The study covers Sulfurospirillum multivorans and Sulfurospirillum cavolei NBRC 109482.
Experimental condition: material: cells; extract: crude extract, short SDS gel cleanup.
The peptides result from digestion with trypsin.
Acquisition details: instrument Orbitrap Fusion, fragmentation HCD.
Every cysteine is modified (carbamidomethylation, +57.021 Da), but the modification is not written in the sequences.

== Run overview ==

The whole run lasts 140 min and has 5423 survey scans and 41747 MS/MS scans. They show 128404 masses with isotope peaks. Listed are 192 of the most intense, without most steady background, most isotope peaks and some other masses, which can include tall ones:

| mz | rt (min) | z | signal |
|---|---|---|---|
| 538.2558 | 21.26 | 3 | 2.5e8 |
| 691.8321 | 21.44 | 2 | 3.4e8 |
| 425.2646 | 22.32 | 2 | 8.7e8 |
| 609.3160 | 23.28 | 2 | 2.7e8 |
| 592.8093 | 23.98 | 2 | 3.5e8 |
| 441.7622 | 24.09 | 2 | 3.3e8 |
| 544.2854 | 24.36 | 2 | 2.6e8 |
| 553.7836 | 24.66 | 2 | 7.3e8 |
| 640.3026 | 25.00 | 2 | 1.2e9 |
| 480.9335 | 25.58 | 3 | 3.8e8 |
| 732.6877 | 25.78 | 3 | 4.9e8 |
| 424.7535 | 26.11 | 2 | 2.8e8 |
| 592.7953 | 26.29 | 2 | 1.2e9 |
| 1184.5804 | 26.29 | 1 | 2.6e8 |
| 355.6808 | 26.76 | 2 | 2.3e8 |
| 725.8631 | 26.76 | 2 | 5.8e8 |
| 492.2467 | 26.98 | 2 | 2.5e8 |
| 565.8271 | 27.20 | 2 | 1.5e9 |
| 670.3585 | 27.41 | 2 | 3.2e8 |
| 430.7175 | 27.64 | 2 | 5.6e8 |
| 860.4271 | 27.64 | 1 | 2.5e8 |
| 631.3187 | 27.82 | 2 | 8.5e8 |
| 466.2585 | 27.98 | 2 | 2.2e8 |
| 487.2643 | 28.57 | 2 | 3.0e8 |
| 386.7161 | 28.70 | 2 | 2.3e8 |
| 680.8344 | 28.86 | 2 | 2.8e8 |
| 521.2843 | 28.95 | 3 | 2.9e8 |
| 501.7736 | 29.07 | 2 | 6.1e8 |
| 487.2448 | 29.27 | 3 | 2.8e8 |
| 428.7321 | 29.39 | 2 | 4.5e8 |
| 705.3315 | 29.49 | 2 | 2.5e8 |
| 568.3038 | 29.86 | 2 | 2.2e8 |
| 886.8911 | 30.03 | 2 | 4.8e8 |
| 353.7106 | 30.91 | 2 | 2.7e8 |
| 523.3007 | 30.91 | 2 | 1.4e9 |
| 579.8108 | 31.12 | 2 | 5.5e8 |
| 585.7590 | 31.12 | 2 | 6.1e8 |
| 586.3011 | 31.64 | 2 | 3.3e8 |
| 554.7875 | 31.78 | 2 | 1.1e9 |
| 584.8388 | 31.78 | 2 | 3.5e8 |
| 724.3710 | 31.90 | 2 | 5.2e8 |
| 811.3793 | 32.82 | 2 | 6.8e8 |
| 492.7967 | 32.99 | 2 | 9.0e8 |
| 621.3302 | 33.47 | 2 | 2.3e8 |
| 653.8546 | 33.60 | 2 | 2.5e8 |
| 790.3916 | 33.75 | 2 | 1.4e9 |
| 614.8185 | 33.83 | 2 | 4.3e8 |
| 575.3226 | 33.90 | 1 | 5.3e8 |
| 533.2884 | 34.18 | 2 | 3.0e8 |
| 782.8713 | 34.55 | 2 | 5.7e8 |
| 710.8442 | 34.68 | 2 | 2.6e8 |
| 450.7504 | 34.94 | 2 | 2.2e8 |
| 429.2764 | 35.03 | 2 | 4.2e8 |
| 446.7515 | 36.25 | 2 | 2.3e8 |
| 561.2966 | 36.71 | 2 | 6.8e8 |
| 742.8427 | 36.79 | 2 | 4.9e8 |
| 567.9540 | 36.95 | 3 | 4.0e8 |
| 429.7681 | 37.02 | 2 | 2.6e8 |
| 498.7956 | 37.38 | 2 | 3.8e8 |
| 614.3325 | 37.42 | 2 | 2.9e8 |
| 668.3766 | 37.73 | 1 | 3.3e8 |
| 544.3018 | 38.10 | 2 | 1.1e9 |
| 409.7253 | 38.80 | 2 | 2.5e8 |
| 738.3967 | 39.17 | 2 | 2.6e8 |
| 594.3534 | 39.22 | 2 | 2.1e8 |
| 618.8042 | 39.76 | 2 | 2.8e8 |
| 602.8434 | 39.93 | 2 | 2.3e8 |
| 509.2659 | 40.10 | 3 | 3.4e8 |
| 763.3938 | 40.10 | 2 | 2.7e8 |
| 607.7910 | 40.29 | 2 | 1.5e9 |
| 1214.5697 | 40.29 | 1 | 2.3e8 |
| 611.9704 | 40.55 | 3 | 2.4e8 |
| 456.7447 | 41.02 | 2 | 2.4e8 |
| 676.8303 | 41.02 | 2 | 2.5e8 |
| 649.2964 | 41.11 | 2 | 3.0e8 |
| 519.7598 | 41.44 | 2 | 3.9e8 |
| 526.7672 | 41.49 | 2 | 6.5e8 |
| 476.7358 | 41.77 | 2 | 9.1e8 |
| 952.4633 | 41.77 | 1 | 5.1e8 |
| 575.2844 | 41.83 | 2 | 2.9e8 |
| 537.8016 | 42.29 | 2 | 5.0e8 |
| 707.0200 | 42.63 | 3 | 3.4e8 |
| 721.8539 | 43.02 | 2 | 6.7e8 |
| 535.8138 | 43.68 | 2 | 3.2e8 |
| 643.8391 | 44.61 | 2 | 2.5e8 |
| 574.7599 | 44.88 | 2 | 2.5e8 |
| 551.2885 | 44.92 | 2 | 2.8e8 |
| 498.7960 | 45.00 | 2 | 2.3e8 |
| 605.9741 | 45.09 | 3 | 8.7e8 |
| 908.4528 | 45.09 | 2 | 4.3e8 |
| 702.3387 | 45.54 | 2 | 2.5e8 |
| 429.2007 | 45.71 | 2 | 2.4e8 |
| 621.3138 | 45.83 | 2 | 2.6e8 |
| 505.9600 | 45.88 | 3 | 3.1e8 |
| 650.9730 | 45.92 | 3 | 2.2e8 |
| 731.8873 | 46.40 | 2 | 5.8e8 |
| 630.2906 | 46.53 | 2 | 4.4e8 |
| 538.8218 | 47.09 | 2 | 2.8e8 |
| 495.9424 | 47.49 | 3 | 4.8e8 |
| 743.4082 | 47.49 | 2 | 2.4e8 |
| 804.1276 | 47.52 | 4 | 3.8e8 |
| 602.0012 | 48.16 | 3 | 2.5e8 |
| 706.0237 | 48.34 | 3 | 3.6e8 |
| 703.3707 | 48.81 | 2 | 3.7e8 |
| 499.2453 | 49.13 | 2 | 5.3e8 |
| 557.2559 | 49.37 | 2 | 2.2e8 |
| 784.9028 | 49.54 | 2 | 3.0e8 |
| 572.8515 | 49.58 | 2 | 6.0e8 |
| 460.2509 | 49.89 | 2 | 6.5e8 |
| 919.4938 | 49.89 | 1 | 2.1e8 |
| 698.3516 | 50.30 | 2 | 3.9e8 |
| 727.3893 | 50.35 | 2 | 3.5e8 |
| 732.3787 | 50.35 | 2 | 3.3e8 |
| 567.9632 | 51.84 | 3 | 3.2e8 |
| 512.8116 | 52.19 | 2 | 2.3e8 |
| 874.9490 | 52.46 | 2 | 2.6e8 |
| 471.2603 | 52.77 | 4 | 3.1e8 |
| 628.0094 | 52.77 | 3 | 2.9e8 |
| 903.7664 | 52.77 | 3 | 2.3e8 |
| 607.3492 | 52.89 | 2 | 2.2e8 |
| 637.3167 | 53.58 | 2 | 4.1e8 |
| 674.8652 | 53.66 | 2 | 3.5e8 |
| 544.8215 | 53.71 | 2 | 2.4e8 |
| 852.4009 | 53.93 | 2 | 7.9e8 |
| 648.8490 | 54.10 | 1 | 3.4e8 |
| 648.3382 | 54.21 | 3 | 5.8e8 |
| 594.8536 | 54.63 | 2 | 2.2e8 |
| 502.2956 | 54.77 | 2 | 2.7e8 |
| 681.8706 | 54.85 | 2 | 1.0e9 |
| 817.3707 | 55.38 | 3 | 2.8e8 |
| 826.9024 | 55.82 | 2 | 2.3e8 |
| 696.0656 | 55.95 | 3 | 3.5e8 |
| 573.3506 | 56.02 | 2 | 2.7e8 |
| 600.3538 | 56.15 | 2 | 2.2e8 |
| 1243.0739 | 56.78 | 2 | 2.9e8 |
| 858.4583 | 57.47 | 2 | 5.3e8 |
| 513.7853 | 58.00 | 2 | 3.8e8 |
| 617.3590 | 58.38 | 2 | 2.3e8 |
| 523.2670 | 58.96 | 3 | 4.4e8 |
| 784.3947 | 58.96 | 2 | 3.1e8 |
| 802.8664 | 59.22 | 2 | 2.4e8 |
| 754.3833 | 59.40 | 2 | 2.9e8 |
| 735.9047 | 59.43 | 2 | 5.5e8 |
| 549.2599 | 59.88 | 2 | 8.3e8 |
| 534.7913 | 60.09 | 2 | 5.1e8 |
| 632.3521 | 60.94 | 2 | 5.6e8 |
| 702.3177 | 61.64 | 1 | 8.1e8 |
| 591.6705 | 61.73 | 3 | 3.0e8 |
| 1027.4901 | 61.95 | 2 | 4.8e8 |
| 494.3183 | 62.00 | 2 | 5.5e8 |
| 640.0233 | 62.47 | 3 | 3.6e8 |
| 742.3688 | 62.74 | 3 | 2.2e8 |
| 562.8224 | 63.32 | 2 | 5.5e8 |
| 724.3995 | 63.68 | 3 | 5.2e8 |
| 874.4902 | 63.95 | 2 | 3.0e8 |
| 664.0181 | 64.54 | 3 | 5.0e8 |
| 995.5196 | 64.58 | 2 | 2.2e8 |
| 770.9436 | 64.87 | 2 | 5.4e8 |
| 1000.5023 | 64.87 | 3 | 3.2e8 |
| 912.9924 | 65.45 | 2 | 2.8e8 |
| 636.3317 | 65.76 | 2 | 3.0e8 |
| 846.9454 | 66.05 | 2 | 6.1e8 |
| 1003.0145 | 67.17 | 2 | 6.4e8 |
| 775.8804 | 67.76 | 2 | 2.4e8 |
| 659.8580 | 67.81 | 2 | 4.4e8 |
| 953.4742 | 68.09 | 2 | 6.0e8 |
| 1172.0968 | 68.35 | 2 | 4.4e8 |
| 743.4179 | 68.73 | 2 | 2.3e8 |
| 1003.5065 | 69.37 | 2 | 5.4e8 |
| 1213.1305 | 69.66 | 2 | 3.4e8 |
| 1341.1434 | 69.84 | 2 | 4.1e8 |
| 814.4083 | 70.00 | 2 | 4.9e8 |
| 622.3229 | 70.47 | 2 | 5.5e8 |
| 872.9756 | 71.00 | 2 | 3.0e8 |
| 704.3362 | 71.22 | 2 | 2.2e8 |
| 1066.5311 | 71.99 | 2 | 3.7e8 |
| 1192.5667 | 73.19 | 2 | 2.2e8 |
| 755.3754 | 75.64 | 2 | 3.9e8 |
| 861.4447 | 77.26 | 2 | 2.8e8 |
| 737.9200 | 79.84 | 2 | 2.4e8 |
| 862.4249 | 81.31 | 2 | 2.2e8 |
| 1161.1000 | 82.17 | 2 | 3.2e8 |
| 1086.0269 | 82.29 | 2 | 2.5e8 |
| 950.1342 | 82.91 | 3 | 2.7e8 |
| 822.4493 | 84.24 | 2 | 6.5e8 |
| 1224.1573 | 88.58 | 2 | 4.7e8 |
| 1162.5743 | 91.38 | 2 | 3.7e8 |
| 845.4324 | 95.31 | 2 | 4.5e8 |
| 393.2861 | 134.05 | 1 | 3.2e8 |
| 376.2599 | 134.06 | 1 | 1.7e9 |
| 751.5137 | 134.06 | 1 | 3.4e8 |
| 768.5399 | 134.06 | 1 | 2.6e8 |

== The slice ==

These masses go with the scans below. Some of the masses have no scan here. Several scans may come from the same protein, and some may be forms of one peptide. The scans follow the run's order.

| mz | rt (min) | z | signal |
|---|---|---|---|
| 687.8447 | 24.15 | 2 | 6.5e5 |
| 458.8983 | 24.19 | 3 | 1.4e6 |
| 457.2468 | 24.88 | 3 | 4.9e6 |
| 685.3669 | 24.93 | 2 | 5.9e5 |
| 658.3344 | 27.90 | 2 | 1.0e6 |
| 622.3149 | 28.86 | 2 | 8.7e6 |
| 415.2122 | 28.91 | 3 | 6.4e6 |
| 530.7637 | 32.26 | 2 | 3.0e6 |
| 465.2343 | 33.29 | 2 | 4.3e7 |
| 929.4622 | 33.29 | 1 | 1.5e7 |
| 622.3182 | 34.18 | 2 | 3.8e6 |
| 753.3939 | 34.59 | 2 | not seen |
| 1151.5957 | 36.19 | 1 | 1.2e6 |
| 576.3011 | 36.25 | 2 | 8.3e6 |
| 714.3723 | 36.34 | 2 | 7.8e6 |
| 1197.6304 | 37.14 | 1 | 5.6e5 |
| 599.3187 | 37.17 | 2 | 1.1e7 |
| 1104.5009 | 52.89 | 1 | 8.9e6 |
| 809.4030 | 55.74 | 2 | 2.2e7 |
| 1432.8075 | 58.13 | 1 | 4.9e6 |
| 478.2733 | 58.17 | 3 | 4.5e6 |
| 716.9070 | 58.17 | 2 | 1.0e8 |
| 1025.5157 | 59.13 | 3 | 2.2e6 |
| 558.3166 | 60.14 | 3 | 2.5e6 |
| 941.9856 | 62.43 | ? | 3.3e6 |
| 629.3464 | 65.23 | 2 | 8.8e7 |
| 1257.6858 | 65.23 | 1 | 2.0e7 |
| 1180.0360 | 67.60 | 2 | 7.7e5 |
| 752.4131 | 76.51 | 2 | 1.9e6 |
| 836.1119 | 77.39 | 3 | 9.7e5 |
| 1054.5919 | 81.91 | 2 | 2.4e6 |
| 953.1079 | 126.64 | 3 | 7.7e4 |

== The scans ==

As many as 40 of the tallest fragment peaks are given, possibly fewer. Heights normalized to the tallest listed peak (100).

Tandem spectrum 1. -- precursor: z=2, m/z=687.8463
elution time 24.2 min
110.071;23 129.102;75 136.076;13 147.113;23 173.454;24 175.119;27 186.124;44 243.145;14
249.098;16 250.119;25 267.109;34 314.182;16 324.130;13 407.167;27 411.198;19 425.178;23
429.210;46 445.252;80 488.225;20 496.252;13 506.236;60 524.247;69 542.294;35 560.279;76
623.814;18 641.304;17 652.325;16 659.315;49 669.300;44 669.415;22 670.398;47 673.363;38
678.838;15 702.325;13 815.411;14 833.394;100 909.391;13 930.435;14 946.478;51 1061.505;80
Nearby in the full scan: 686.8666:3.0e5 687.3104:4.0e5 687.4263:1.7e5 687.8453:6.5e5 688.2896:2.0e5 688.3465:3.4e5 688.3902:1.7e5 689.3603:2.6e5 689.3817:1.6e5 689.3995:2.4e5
Best candidate: AGGKDICLN[Deamidated]GAAAR
P(correct): 99%
From: Aspartate 1-decarboxylase (panD, A0AA86ANR7)
Fragment matches: 175.119 y1, 445.252 y5, 560.279 y6, 673.363 y7, 833.394 y8, 946.478 y9, 1061.505 y10, 623.814 y12(2+), 652.325 y13(2+), 314.182 b4, 429.210 b5, 542.294 b6, 702.325 b7, 815.411 b8, 930.435 b9, 411.198 b5-18, 678.838 parent-18(2+), 186.124 GK internal, 243.145 GGK internal

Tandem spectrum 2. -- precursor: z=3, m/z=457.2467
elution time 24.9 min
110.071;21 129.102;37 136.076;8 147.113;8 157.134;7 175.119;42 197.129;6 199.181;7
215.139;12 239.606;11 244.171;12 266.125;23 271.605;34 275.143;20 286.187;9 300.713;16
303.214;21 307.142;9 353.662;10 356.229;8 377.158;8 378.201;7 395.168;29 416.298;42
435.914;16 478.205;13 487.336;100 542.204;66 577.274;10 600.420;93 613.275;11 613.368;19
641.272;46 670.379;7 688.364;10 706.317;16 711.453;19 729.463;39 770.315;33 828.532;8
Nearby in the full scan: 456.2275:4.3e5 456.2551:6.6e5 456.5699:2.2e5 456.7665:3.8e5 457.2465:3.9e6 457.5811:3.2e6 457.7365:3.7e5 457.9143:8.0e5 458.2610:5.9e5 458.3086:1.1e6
Best candidate: HQEM[Oxidation]VELAIKR
P(correct): 99%
From: Small ribosomal subunit protein bS18 (rpsR, A0AA86DXT0)
Fragment matches: 175.119 y1, 303.214 y2, 416.298 y3, 487.336 y4, 244.171 y4(2+), 600.420 y5, 300.713 y5(2+), 729.463 y6, 828.532 y7, 266.125 b2, 395.168 b3, 542.204 b4, 271.605 b4(2+), 641.272 b5, 770.315 b6, 286.187 y2-17, 711.453 y6-18, 356.229 y6-18(2+), 377.158 b3-18, 478.205 b4-64, 577.274 b5-64, 706.317 b6-64, 613.275 a5, 435.914 parent-64(3+), 110.071 imm(H)

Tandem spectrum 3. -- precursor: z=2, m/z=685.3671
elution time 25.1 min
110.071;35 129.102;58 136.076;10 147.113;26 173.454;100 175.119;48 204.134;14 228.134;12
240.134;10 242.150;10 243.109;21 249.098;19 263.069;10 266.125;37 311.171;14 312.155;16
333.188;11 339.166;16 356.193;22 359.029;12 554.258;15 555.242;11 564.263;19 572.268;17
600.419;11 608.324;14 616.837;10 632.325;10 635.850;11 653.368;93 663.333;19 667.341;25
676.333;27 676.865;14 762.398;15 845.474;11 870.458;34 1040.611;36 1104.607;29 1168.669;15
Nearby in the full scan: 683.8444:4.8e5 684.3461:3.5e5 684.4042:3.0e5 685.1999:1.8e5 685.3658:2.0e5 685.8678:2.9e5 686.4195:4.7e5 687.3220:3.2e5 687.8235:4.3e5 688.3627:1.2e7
The same neutral mass as scan 2, in a different charge state and at about the same time. Recurring here: that scan's b2, y1 and y5.
Best candidate: HQEM[Oxidation]VELAIKR
P(correct): 90%
From: Small ribosomal subunit protein bS18 (rpsR, A0AA86DXT0)
Fragment matches: 175.119 y1, 600.419 y5, 1104.607 y9, 616.837 y10(2+), 266.125 b2, 1040.611 y9-64, 1168.669 y10-64, 608.324 y10-17(2+), 249.098 b2-17, 653.368 parent-64(2+), 110.071 imm(H)

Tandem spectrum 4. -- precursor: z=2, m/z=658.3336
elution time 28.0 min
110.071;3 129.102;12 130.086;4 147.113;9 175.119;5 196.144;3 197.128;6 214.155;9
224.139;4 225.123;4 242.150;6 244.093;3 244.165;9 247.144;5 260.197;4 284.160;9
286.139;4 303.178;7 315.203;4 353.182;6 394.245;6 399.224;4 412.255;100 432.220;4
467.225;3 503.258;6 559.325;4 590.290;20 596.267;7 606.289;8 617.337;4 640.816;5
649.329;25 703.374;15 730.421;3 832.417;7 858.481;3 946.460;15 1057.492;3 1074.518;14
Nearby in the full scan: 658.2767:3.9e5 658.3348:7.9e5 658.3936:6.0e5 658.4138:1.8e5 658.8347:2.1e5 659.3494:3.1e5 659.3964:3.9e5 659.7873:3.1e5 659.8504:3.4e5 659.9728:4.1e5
Best candidate: QLQNELSAEQR
P(correct): 99%
From: Nuclease, SbcC-like (SMUL_1511, A0AA86ALA5)
Fragment matches: 175.119 y1, 303.178 y2, 432.220 y3, 503.258 y4, 590.290 y5, 703.374 y6, 832.417 y7, 946.460 y8, 1074.518 y9, 242.150 b2, 1057.492 y9-17, 224.139 b2-18, 225.123 b2-17, 353.182 b3-17, 467.225 b4-17, 596.267 b5-17, 214.155 a2, 649.329 parent-18(2+), 244.093 NE internal

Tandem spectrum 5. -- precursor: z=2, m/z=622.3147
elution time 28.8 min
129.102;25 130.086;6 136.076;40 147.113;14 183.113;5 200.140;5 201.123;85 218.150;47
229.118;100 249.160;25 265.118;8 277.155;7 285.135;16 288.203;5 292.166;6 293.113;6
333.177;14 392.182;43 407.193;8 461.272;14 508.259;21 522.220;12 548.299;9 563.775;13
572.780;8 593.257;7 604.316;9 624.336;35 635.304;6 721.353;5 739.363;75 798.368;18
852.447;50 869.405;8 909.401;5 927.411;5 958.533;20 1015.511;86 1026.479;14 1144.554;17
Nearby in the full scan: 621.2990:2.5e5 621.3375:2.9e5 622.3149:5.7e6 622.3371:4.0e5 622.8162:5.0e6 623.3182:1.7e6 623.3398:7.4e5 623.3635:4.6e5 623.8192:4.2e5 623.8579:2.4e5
Best candidate: VEYIDYKDAK
P(correct): 99%
From: Small ribosomal subunit protein bS18 (rpsR, A0AA86DXT0)
Fragment matches: 147.113 y1, 218.150 y2, 333.177 y3, 461.272 y4, 624.336 y5, 739.363 y6, 852.447 y7, 1015.511 y8, 508.259 y8(2+), 1144.554 y9, 572.780 y9(2+), 229.118 b2, 392.182 b3, 1026.479 b8, 129.102 y1-18, 130.086 y1-17, 200.140 y2-18, 721.353 y6-18, 563.775 y9-18(2+), 201.123 a2, 249.160 YI-28 internal, 265.118 EY-28 internal, 277.155 YI internal, 292.166 YK internal, 293.113 EY internal, 407.193 DYK internal, 522.220 DYKD internal, 136.076 imm(Y)

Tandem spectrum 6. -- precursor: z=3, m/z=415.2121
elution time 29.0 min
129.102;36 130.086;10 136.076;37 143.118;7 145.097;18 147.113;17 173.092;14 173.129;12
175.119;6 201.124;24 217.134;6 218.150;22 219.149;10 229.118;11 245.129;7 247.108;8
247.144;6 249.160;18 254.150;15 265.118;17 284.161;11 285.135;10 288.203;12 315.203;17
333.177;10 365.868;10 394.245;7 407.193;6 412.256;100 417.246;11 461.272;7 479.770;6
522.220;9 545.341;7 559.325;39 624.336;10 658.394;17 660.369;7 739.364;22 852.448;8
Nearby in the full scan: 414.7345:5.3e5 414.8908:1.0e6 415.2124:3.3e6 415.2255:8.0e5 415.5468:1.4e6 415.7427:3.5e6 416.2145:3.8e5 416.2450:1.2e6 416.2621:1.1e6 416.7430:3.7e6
The same neutral mass as scan 5, at another charge and at about the same time. Shared peaks include scan 5's b2, y1, y2, y3, y4, y5, y6 and y7.
Best candidate: VEYIDYKDAK
P(correct): 99%
From: Small ribosomal subunit protein bS18 (rpsR, A0AA86DXT0)
Fragment matches: 147.113 y1, 218.150 y2, 333.177 y3, 461.272 y4, 624.336 y5, 739.364 y6, 852.448 y7, 229.118 b2, 129.102 y1-18, 130.086 y1-17, 201.124 a2, 407.193 DYK internal, 522.220 DYKD internal, 136.076 imm(Y)

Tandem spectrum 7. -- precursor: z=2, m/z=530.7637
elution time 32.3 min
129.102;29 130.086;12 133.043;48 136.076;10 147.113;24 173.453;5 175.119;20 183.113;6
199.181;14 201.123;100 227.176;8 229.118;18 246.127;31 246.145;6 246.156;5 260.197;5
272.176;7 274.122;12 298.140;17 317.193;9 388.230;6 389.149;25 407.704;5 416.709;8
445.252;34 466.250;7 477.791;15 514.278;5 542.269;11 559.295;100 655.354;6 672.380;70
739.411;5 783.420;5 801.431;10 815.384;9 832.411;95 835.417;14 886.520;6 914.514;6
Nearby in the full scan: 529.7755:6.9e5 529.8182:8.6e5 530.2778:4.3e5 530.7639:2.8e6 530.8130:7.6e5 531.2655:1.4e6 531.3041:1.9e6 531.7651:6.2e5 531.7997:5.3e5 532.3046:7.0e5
Best candidate: DICLNGAAAR
P(correct): 99%
From: Aspartate 1-decarboxylase (panD, A0AA86ANR7)
Fragment matches: 175.119 y1, 246.156 y2, 317.193 y3, 388.230 y4, 445.252 y5, 559.295 y6, 672.380 y7, 832.411 y8, 416.709 y8(2+), 229.118 b2, 389.149 b3, 542.269 y6-17, 655.354 y7-17, 201.123 a2, 246.127 IC-28 internal, 274.122 IC internal, 133.043 imm(C(cam))

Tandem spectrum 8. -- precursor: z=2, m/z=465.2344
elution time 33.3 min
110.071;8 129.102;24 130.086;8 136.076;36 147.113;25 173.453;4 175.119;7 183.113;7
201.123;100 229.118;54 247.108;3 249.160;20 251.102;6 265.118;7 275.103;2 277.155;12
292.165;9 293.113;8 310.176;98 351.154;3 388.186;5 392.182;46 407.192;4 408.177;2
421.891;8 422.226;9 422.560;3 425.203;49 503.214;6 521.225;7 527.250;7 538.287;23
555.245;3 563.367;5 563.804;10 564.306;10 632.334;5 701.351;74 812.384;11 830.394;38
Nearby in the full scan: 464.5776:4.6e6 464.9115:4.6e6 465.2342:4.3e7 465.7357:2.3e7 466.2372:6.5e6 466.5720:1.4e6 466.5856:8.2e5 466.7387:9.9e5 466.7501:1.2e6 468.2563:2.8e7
Compared with scan 6, the neutral mass is about 314.16 Da lighter. Recurring here: scan 6's b2 and y1. Moved by the same mass: that scan's y5 to 310.176 (y2 here), y6 to 425.203 (y3 here), y7 to 538.287 (y4 here).
Best candidate: VEYIDYK
P(correct): 99%
From: Small ribosomal subunit protein bS18 (rpsR, A0AA86DXT0)
Fragment matches: 147.113 y1, 310.176 y2, 425.203 y3, 538.287 y4, 701.351 y5, 830.394 y6, 229.118 b2, 392.182 b3, 129.102 y1-18, 130.086 y1-17, 292.165 y2-18, 407.192 y3-18, 408.177 y3-17, 812.384 y6-18, 201.123 a2, 249.160 YI-28 internal, 265.118 EY-28 internal, 275.103 EY-18 internal, 277.155 YI internal, 293.113 EY internal, 521.225 EYID internal, 555.245 YIDY internal, 136.076 imm(Y)

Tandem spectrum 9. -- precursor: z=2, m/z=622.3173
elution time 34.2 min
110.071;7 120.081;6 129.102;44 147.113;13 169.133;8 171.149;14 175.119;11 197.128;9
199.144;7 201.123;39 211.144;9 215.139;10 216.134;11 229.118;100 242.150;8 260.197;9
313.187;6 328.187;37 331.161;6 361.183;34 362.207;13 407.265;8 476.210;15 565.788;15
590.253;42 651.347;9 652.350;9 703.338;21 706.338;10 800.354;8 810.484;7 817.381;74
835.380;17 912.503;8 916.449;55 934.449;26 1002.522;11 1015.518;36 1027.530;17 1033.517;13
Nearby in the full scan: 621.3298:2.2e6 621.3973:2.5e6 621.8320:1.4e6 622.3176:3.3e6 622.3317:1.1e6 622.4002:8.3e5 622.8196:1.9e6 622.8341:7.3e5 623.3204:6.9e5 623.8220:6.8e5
Best candidate: VEVVNINN[Deamidated]GER
P(correct): 99%
From: Aspartate 1-decarboxylase (panD, A0AA86ANR7)
Fragment matches: 175.119 y1, 361.183 y3, 476.210 y4, 590.253 y5, 703.338 y6, 817.381 y7, 916.449 y8, 1015.518 y9, 229.118 b2, 328.187 b3, 800.354 y7-17, 201.123 a2, 171.149 VV-28 internal, 199.144 VV internal, 313.187 VVN internal

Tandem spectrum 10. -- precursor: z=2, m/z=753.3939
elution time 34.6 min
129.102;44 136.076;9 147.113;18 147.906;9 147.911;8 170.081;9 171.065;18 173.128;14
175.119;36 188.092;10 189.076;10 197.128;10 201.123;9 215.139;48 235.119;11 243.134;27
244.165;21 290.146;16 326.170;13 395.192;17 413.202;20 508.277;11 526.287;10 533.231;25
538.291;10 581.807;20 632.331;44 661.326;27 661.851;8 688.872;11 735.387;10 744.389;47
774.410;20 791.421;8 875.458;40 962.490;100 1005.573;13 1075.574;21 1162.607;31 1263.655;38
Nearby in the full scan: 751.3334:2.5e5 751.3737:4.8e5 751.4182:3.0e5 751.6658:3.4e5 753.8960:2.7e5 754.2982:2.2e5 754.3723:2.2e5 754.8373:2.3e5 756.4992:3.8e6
Best candidate: ELTSLSTLKNEDR
P(correct): 99%
From: Nuclease, SbcC-like (SMUL_1511, A0AA86ALA5)
Fragment matches: 175.119 y1, 290.146 y2, 533.231 y4, 661.326 y5, 774.410 y6, 875.458 y7, 962.490 y8, 1075.574 y9, 538.291 y9(2+), 1162.607 y10, 581.807 y10(2+), 1263.655 y11, 632.331 y11(2+), 688.872 y12(2+), 243.134 b2, 326.170 b3-18, 413.202 b4-18, 526.287 b5-18, 215.139 a2, 744.389 parent-18(2+), 173.128 SL-28 internal, 201.123 SL internal

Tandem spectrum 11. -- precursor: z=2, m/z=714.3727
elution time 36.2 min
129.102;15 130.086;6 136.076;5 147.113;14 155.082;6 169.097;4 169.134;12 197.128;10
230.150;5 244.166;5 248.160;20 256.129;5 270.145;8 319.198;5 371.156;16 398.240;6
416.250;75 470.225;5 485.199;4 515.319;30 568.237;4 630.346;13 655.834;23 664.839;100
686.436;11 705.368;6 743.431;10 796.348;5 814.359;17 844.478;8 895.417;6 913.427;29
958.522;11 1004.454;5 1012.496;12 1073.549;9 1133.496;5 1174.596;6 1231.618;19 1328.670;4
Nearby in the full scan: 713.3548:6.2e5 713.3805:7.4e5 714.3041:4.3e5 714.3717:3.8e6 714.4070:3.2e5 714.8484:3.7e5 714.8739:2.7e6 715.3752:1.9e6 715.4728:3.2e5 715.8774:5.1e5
Best candidate: VPGTDNTIDVPATK
P(correct): 99%
From: DNA-binding protein HU, epsilon-proteobacterial type (SMUL_1778, A0AA86AP66)
Fragment matches: 147.113 y1, 248.160 y2, 319.198 y3, 416.250 y4, 515.319 y5, 630.346 y6, 743.431 y7, 844.478 y8, 958.522 y9, 1073.549 y10, 1174.596 y11, 1231.618 y12, 1328.670 y13, 664.839 y13(2+), 197.128 b2, 470.225 b5, 913.427 b9, 1012.496 b10, 129.102 y1-18, 130.086 y1-17, 230.150 y2-18, 398.240 y4-18, 655.834 y13-18(2+), 895.417 b9-18, 169.134 a2, 705.368 parent-18(2+), 155.082 PG internal, 169.097 PA internal, 256.129 PGT internal, 270.145 PAT internal, 371.156 PGTD internal, 485.199 PGTDN internal

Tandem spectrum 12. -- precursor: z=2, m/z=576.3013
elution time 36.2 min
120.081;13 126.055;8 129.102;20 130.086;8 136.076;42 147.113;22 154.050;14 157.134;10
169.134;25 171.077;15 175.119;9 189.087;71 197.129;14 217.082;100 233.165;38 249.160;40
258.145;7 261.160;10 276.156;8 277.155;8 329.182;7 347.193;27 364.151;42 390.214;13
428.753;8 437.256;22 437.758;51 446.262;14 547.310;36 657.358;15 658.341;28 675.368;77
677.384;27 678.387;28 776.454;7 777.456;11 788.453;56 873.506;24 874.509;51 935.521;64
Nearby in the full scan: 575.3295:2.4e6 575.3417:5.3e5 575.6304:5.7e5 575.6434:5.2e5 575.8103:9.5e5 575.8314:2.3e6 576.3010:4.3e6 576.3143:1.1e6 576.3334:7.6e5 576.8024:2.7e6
Best candidate: SEFIQTVAEK
P(correct): 99%
From: DNA-binding protein HU, epsilon-proteobacterial type (SMUL_1778, A0AA86AP66)
Fragment matches: 147.113 y1, 276.156 y2, 347.193 y3, 446.262 y4, 547.310 y5, 675.368 y6, 788.453 y7, 935.521 y8, 217.082 b2, 364.151 b3, 129.102 y1-18, 130.086 y1-17, 258.145 y2-18, 329.182 y3-18, 657.358 y6-18, 658.341 y6-17, 189.087 a2, 233.165 FI-28 internal, 261.160 FI internal, 120.081 imm(F)

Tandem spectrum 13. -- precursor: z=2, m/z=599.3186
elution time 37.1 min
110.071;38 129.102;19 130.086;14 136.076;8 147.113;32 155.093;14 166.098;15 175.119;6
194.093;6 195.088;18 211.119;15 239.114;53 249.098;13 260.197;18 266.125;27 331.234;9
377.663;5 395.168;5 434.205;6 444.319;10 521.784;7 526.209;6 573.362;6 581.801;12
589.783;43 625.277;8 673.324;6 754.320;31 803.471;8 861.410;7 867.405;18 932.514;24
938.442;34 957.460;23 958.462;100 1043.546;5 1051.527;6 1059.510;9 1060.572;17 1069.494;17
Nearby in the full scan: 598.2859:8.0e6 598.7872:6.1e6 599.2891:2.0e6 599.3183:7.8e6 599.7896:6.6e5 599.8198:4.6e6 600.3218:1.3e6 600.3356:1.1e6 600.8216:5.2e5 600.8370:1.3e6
Best candidate: HQEMVELAIK
P(correct): 99%
From: Small ribosomal subunit protein bS18 (rpsR, A0AA86DXT0)
Fragment matches: 147.113 y1, 260.197 y2, 331.234 y3, 444.319 y4, 573.362 y5, 803.471 y7, 932.514 y8, 1060.572 y9, 266.125 b2, 395.168 b3, 526.209 b4, 625.277 b5, 754.320 b6, 377.663 b6(2+), 867.405 b7, 434.205 b7(2+), 938.442 b8, 1051.527 b9, 129.102 y1-18, 130.086 y1-17, 1043.546 y9-17, 521.784 y9-18(2+), 249.098 b2-17, 110.071 imm(H)

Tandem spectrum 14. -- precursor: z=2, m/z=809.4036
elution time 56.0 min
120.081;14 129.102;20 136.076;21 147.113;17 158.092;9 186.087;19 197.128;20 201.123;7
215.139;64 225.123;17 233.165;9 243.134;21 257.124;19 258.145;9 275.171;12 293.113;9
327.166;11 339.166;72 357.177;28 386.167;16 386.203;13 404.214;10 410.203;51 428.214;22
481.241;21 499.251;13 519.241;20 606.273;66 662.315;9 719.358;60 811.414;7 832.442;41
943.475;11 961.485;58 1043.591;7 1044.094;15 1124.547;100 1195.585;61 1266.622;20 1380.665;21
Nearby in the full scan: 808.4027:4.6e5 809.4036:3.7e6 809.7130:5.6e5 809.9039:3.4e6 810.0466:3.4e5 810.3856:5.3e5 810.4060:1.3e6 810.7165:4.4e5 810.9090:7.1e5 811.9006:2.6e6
Best candidate: no reliable match

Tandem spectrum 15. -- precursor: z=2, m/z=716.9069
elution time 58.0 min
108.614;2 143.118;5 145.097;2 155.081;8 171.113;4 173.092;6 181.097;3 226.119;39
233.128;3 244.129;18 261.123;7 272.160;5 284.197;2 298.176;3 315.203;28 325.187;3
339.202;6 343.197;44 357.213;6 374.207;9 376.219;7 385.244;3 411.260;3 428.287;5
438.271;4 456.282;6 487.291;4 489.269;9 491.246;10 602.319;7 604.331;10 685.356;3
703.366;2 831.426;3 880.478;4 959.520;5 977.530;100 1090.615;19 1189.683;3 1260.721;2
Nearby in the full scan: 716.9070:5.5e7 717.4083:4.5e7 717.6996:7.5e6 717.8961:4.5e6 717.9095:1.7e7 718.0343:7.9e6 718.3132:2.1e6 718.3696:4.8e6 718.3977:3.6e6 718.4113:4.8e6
Best candidate: ATAVIPYIIDTQK
P(correct): 99%
From: Small ribosomal subunit protein bS18 (rpsR, A0AA86DXT0)
Fragment matches: 376.219 y3, 491.246 y4, 604.331 y5, 880.478 y7, 977.530 y8, 489.269 y8(2+), 1090.615 y9, 1189.683 y10, 1260.721 y11, 173.092 b2, 244.129 b3, 343.197 b4, 456.282 b5, 959.520 y8-18, 155.081 b2-18, 226.119 b3-18, 325.187 b4-18, 438.271 b5-18, 145.097 a2, 315.203 a4, 428.287 a5, 143.118 AV-28 internal, 171.113 AV internal, 233.128 PY-28 internal, 261.123 PY internal, 272.160 TAV internal, 284.197 AVI internal, 374.207 IPY internal, 385.244 TAVI internal, 487.291 IPYI internal, 602.319 PYIID internal, 703.366 PYIIDT internal

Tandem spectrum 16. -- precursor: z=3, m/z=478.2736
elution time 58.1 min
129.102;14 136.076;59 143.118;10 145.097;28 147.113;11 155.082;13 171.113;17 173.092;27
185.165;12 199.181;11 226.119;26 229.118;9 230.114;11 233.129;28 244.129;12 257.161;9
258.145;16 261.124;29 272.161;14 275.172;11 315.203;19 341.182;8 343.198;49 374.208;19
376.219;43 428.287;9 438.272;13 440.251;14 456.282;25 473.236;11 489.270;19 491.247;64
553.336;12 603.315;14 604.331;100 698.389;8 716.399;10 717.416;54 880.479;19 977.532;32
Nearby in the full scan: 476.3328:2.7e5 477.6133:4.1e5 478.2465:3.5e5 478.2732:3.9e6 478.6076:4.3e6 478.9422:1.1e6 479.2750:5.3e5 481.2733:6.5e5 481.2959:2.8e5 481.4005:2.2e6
Same neutral mass as scan 15, in a different charge state and at about the same time. Recurring here: that scan's b4, b5, y3, y4, y5, y7, y8 and y8(2+).
Best candidate: ATAVIPYIIDTQK
P(correct): 99%
From: Small ribosomal subunit protein bS18 (rpsR, A0AA86DXT0)
Fragment matches: 147.113 y1, 275.172 y2, 376.219 y3, 491.247 y4, 604.331 y5, 717.416 y6, 880.479 y7, 977.532 y8, 489.270 y8(2+), 173.092 b2, 244.129 b3, 343.198 b4, 456.282 b5, 553.336 b6, 716.399 b7, 129.102 y1-18, 257.161 y2-18, 258.145 y2-17, 473.236 y4-18, 155.082 b2-18, 226.119 b3-18, 438.272 b5-18, 698.389 b7-18, 145.097 a2, 315.203 a4, 428.287 a5, 143.118 AV-28 internal, 171.113 AV internal, 229.118 ID internal, 230.114 TQ internal, 233.129 PY-28 internal, 261.124 PY internal, 272.161 TAV internal, 374.208 IPY internal, 136.076 imm(Y)

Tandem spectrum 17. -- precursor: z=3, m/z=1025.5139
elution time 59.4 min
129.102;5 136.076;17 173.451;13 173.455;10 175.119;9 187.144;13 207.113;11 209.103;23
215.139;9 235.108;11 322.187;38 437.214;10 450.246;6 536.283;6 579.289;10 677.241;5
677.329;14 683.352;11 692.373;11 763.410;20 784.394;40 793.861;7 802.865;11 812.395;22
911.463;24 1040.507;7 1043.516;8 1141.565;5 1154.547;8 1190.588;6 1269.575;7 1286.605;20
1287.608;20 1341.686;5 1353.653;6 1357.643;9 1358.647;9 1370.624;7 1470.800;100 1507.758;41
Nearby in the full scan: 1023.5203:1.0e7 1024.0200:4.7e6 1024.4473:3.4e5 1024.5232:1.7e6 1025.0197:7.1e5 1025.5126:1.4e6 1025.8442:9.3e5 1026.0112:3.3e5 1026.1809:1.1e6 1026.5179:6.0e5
Best candidate: unidentified

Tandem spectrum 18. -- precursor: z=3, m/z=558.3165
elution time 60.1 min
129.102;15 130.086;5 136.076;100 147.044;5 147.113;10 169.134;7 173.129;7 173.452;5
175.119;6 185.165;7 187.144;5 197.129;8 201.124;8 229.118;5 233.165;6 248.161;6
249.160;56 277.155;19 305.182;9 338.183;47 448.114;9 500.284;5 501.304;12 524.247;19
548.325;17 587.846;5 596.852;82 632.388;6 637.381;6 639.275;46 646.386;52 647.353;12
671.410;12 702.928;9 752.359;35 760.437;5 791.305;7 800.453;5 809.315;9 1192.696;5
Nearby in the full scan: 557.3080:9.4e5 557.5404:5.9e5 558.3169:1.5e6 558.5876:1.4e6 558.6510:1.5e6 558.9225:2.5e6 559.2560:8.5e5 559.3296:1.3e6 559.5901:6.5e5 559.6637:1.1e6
Best candidate: no peptide assigned

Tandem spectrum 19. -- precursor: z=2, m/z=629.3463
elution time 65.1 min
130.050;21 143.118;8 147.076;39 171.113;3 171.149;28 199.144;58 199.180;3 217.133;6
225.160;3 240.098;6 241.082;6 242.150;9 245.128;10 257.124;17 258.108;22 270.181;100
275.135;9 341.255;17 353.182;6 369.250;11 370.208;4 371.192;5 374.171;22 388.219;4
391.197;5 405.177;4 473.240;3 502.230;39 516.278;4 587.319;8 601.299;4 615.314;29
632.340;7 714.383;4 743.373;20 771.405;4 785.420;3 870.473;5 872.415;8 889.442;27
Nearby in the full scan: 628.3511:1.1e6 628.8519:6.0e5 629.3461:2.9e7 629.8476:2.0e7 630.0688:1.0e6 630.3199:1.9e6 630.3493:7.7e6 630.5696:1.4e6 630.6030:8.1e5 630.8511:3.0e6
Best candidate: VVAVPFEQLQQ
P(correct): 99%
From: Small ribosomal subunit protein bS18 (rpsR, A0AA86DXT0)
Fragment matches: 147.076 y1, 275.135 y2, 388.219 y3, 516.278 y4, 889.442 y7, 199.144 b2, 270.181 b3, 369.250 b4, 870.473 b8, 130.050 y1-17, 257.124 y2-18, 258.108 y2-17, 370.208 y3-18, 371.192 y3-17, 872.415 y7-17, 171.149 a2, 341.255 a4, 143.118 VA-28 internal, 171.113 VA internal, 217.133 PF-28 internal, 242.150 QL internal, 245.128 PF internal, 374.171 PFE internal, 405.177 FEQ internal, 473.240 VPFE internal, 502.230 PFEQ internal, 615.314 PFEQL internal, 743.373 PFEQLQ internal

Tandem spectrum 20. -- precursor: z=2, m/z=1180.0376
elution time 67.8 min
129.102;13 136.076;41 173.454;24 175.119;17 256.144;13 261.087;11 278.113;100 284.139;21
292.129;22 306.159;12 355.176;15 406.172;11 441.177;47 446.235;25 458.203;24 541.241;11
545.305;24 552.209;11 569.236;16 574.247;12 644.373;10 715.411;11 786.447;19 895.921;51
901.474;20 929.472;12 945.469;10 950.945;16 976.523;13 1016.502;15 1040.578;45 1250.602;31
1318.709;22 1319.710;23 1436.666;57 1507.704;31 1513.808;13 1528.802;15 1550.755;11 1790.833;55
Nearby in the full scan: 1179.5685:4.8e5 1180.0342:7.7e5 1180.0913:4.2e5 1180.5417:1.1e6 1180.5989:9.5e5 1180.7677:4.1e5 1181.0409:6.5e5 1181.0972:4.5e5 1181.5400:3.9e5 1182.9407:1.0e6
Best candidate: YNYQPWAGEAYDDAAVVAAER
P(correct): 99%
From: Prepilin-type N-terminal cleavage/methylation domain-containing protein (SMUL_1091, A0AA86E213)
Fragment matches: 175.119 y1, 446.235 y4, 545.305 y5, 644.373 y6, 715.411 y7, 786.447 y8, 901.474 y9, 1016.502 y10, 1250.602 y12, 1436.666 y14, 1507.704 y15, 1790.833 y17, 895.921 y17(2+), 278.113 b2, 441.177 b3, 569.236 b4, 950.945 y18-18(2+), 261.087 b2-17, 552.209 b4-17, 541.241 a4, 256.144 PW-28 internal, 284.139 PW internal, 292.129 YQ internal, 355.176 PWA internal, 406.172 NYQ internal, 136.076 imm(Y)

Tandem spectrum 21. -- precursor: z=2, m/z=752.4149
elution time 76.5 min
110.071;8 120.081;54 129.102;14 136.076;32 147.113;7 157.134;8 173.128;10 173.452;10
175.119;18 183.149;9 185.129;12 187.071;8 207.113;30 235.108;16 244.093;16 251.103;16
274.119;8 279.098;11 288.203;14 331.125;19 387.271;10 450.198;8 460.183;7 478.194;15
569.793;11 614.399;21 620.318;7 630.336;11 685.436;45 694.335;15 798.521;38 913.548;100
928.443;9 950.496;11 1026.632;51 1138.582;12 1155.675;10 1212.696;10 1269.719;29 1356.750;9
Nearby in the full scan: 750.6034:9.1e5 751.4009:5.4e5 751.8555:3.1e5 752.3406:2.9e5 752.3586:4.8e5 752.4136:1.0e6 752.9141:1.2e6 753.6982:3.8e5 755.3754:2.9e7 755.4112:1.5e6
Best candidate: FSGGEIDLANLVLR
P(correct): 99%
From: Nuclease, SbcC-like (SMUL_1511, A0AA86ALA5)
Fragment matches: 175.119 y1, 288.203 y2, 387.271 y3, 614.399 y5, 685.436 y6, 798.521 y7, 913.548 y8, 1026.632 y9, 1155.675 y10, 1212.696 y11, 1269.719 y12, 1356.750 y13, 235.108 b2, 478.194 b5, 274.119 b3-18, 460.183 b5-18, 207.113 a2, 450.198 a5, 157.134 LA-28 internal, 185.129 LA internal, 187.071 GE internal, 244.093 GGE internal, 331.125 SGGE internal, 120.081 imm(F)

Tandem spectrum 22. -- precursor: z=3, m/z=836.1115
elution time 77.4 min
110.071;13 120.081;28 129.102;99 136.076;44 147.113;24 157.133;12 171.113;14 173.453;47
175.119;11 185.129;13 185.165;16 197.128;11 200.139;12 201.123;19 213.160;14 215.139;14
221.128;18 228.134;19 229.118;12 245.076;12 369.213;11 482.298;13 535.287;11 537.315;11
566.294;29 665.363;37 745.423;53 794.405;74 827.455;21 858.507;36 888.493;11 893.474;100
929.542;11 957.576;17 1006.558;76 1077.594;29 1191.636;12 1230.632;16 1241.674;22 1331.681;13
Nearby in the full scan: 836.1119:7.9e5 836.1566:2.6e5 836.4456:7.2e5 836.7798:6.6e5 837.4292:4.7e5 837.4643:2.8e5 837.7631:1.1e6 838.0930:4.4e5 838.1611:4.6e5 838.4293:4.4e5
Best candidate: TFKPTVALVDENNALVEVRDYI
P(correct): 90%
From: Aspartate 1-decarboxylase (panD, A0AA86ANR7)
Fragment matches: 566.294 y4, 665.363 y5, 794.405 y6, 893.474 y7, 1006.558 y8, 1077.594 y9, 1191.636 y10, 745.423 b7, 858.507 b8, 957.576 b9, 221.128 a2, 157.133 AL-28 internal, 171.113 VA internal, 185.129 AL internal, 185.165 LV-28 internal, 201.123 TV internal, 213.160 LV internal, 229.118 VE internal, 245.076 DE internal, 369.213 PTVA internal, 482.298 PTVAL internal, 120.081 imm(F), 136.076 imm(Y)

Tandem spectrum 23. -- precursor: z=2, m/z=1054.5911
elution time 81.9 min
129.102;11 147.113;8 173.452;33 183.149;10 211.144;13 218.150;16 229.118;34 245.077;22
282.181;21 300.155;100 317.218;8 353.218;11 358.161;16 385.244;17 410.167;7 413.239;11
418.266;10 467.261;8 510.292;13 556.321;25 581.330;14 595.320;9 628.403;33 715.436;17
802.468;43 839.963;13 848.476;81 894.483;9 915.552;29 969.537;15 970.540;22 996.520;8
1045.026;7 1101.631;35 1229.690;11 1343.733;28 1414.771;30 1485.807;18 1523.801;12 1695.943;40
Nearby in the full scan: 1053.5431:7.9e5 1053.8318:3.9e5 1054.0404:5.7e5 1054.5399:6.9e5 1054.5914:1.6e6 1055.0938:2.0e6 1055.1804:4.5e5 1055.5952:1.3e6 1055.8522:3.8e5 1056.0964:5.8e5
Best candidate: LDALPLAANQWISSPLTVAK
P(correct): 99%
From: Protein-L-isoaspartate O-methyltransferase (pcm, A0AA86AJ43)
Fragment matches: 147.113 y1, 218.150 y2, 317.218 y3, 418.266 y4, 628.403 y6, 715.436 y7, 802.468 y8, 915.552 y9, 1101.631 y10, 1229.690 y11, 1343.733 y12, 1414.771 y13, 1485.807 y14, 1695.943 y16, 848.476 y16(2+), 229.118 b2, 300.155 b3, 413.239 b4, 510.292 b5, 129.102 y1-18, 839.963 y16-17(2+), 385.244 a4, 183.149 LP-28 internal, 211.144 LP internal, 282.181 ALP internal, 353.218 PLAA internal, 467.261 PLAAN internal, 595.320 PLAANQ internal

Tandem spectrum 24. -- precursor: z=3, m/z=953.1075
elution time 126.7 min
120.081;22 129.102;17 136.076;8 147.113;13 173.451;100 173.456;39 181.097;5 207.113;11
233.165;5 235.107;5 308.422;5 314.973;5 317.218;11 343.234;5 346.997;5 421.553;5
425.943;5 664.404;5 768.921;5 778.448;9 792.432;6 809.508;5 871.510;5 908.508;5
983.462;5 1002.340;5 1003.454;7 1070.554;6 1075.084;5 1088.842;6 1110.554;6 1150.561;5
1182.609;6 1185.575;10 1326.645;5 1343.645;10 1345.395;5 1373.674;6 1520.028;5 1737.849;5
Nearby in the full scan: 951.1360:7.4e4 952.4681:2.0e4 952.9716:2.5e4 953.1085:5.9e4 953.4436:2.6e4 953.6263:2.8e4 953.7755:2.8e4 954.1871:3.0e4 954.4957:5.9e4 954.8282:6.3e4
Best candidate: unassigned

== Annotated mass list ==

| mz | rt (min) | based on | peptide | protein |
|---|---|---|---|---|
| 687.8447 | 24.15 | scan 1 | AGGKDICLN[Deamidated]GAAAR | panD |
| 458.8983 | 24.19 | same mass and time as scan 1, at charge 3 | AGGKDICLN[Deamidated]GAAAR | panD |
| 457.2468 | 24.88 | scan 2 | HQEM[Oxidation]VELAIKR | rpsR |
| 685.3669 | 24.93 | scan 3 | HQEM[Oxidation]VELAIKR | rpsR |
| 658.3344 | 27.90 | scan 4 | QLQNELSAEQR | Nuclease, SbcC-like (A0AA86ALA5) |
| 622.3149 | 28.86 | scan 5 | VEYIDYKDAK | rpsR |
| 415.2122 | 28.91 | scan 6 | VEYIDYKDAK | rpsR |
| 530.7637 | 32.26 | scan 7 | DICLNGAAAR | panD |
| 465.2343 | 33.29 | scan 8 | VEYIDYK | rpsR |
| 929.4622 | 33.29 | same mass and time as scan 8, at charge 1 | VEYIDYK | rpsR |
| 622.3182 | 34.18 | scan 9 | VEVVNINN[Deamidated]GER | panD |
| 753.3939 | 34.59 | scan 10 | ELTSLSTLKNEDR | Nuclease, SbcC-like (A0AA86ALA5) |
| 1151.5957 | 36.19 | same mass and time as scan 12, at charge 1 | SEFIQTVAEK | DNA-binding protein HU, epsilon-proteobacterial type (A0AA86AP66) |
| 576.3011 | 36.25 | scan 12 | SEFIQTVAEK | DNA-binding protein HU, epsilon-proteobacterial type (A0AA86AP66) |
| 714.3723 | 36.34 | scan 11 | VPGTDNTIDVPATK | DNA-binding protein HU, epsilon-proteobacterial type (A0AA86AP66) |
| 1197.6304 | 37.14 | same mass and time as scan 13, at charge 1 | HQEMVELAIK | rpsR |
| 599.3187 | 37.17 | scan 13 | HQEMVELAIK | rpsR |
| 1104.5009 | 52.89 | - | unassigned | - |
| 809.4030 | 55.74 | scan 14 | unassigned | - |
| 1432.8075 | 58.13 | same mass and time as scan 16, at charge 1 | ATAVIPYIIDTQK | rpsR |
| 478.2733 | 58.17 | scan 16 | ATAVIPYIIDTQK | rpsR |
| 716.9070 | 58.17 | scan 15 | ATAVIPYIIDTQK | rpsR |
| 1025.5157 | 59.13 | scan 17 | unassigned | - |
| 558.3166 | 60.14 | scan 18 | unassigned | - |
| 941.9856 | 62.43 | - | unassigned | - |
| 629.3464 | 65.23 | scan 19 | VVAVPFEQLQQ | rpsR |
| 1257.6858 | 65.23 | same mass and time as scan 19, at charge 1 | VVAVPFEQLQQ | rpsR |
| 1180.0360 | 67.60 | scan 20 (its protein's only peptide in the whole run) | YNYQPWAGEAYDDAAVVAAER | Prepilin-type N-terminal cleavage/methylation domain-containing protein (A0AA86E213) (rests on one peptide) |
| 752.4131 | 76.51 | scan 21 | FSGGEIDLANLVLR | Nuclease, SbcC-like (A0AA86ALA5) |
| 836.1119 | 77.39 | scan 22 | TFKPTVALVDENNALVEVRDYI | panD |
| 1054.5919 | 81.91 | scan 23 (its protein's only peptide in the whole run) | LDALPLAANQWISSPLTVAK | pcm (rests on one peptide) |
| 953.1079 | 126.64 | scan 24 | unassigned | - |

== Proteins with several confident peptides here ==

- Scans 1, 7, 9 and 22: 4 peptides of Aspartate 1-decarboxylase (panD, A0AA86ANR7). These scans cover residues 44-54, 64-77 and 100-121 of its 121 residues.
- Scans 2, 3, 5, 6, 8, 13, 15, 16 and 19: 6 peptides of Small ribosomal subunit protein bS18 (rpsR, A0AA86DXT0). These scans cover residues 19-28, 52-62 and 65-88 of its 88 residues.
- Scans 4, 10 and 21: 3 peptides of Nuclease, SbcC-like (SMUL_1511, A0AA86ALA5). These scans cover residues 140-152, 377-387 and 707-720 of its 789 residues.
- Scans 11 and 12: 2 peptides of DNA-binding protein HU, epsilon-proteobacterial type (SMUL_1778, A0AA86AP66). These scans cover residues 4-13 and 62-75 of its 93 residues.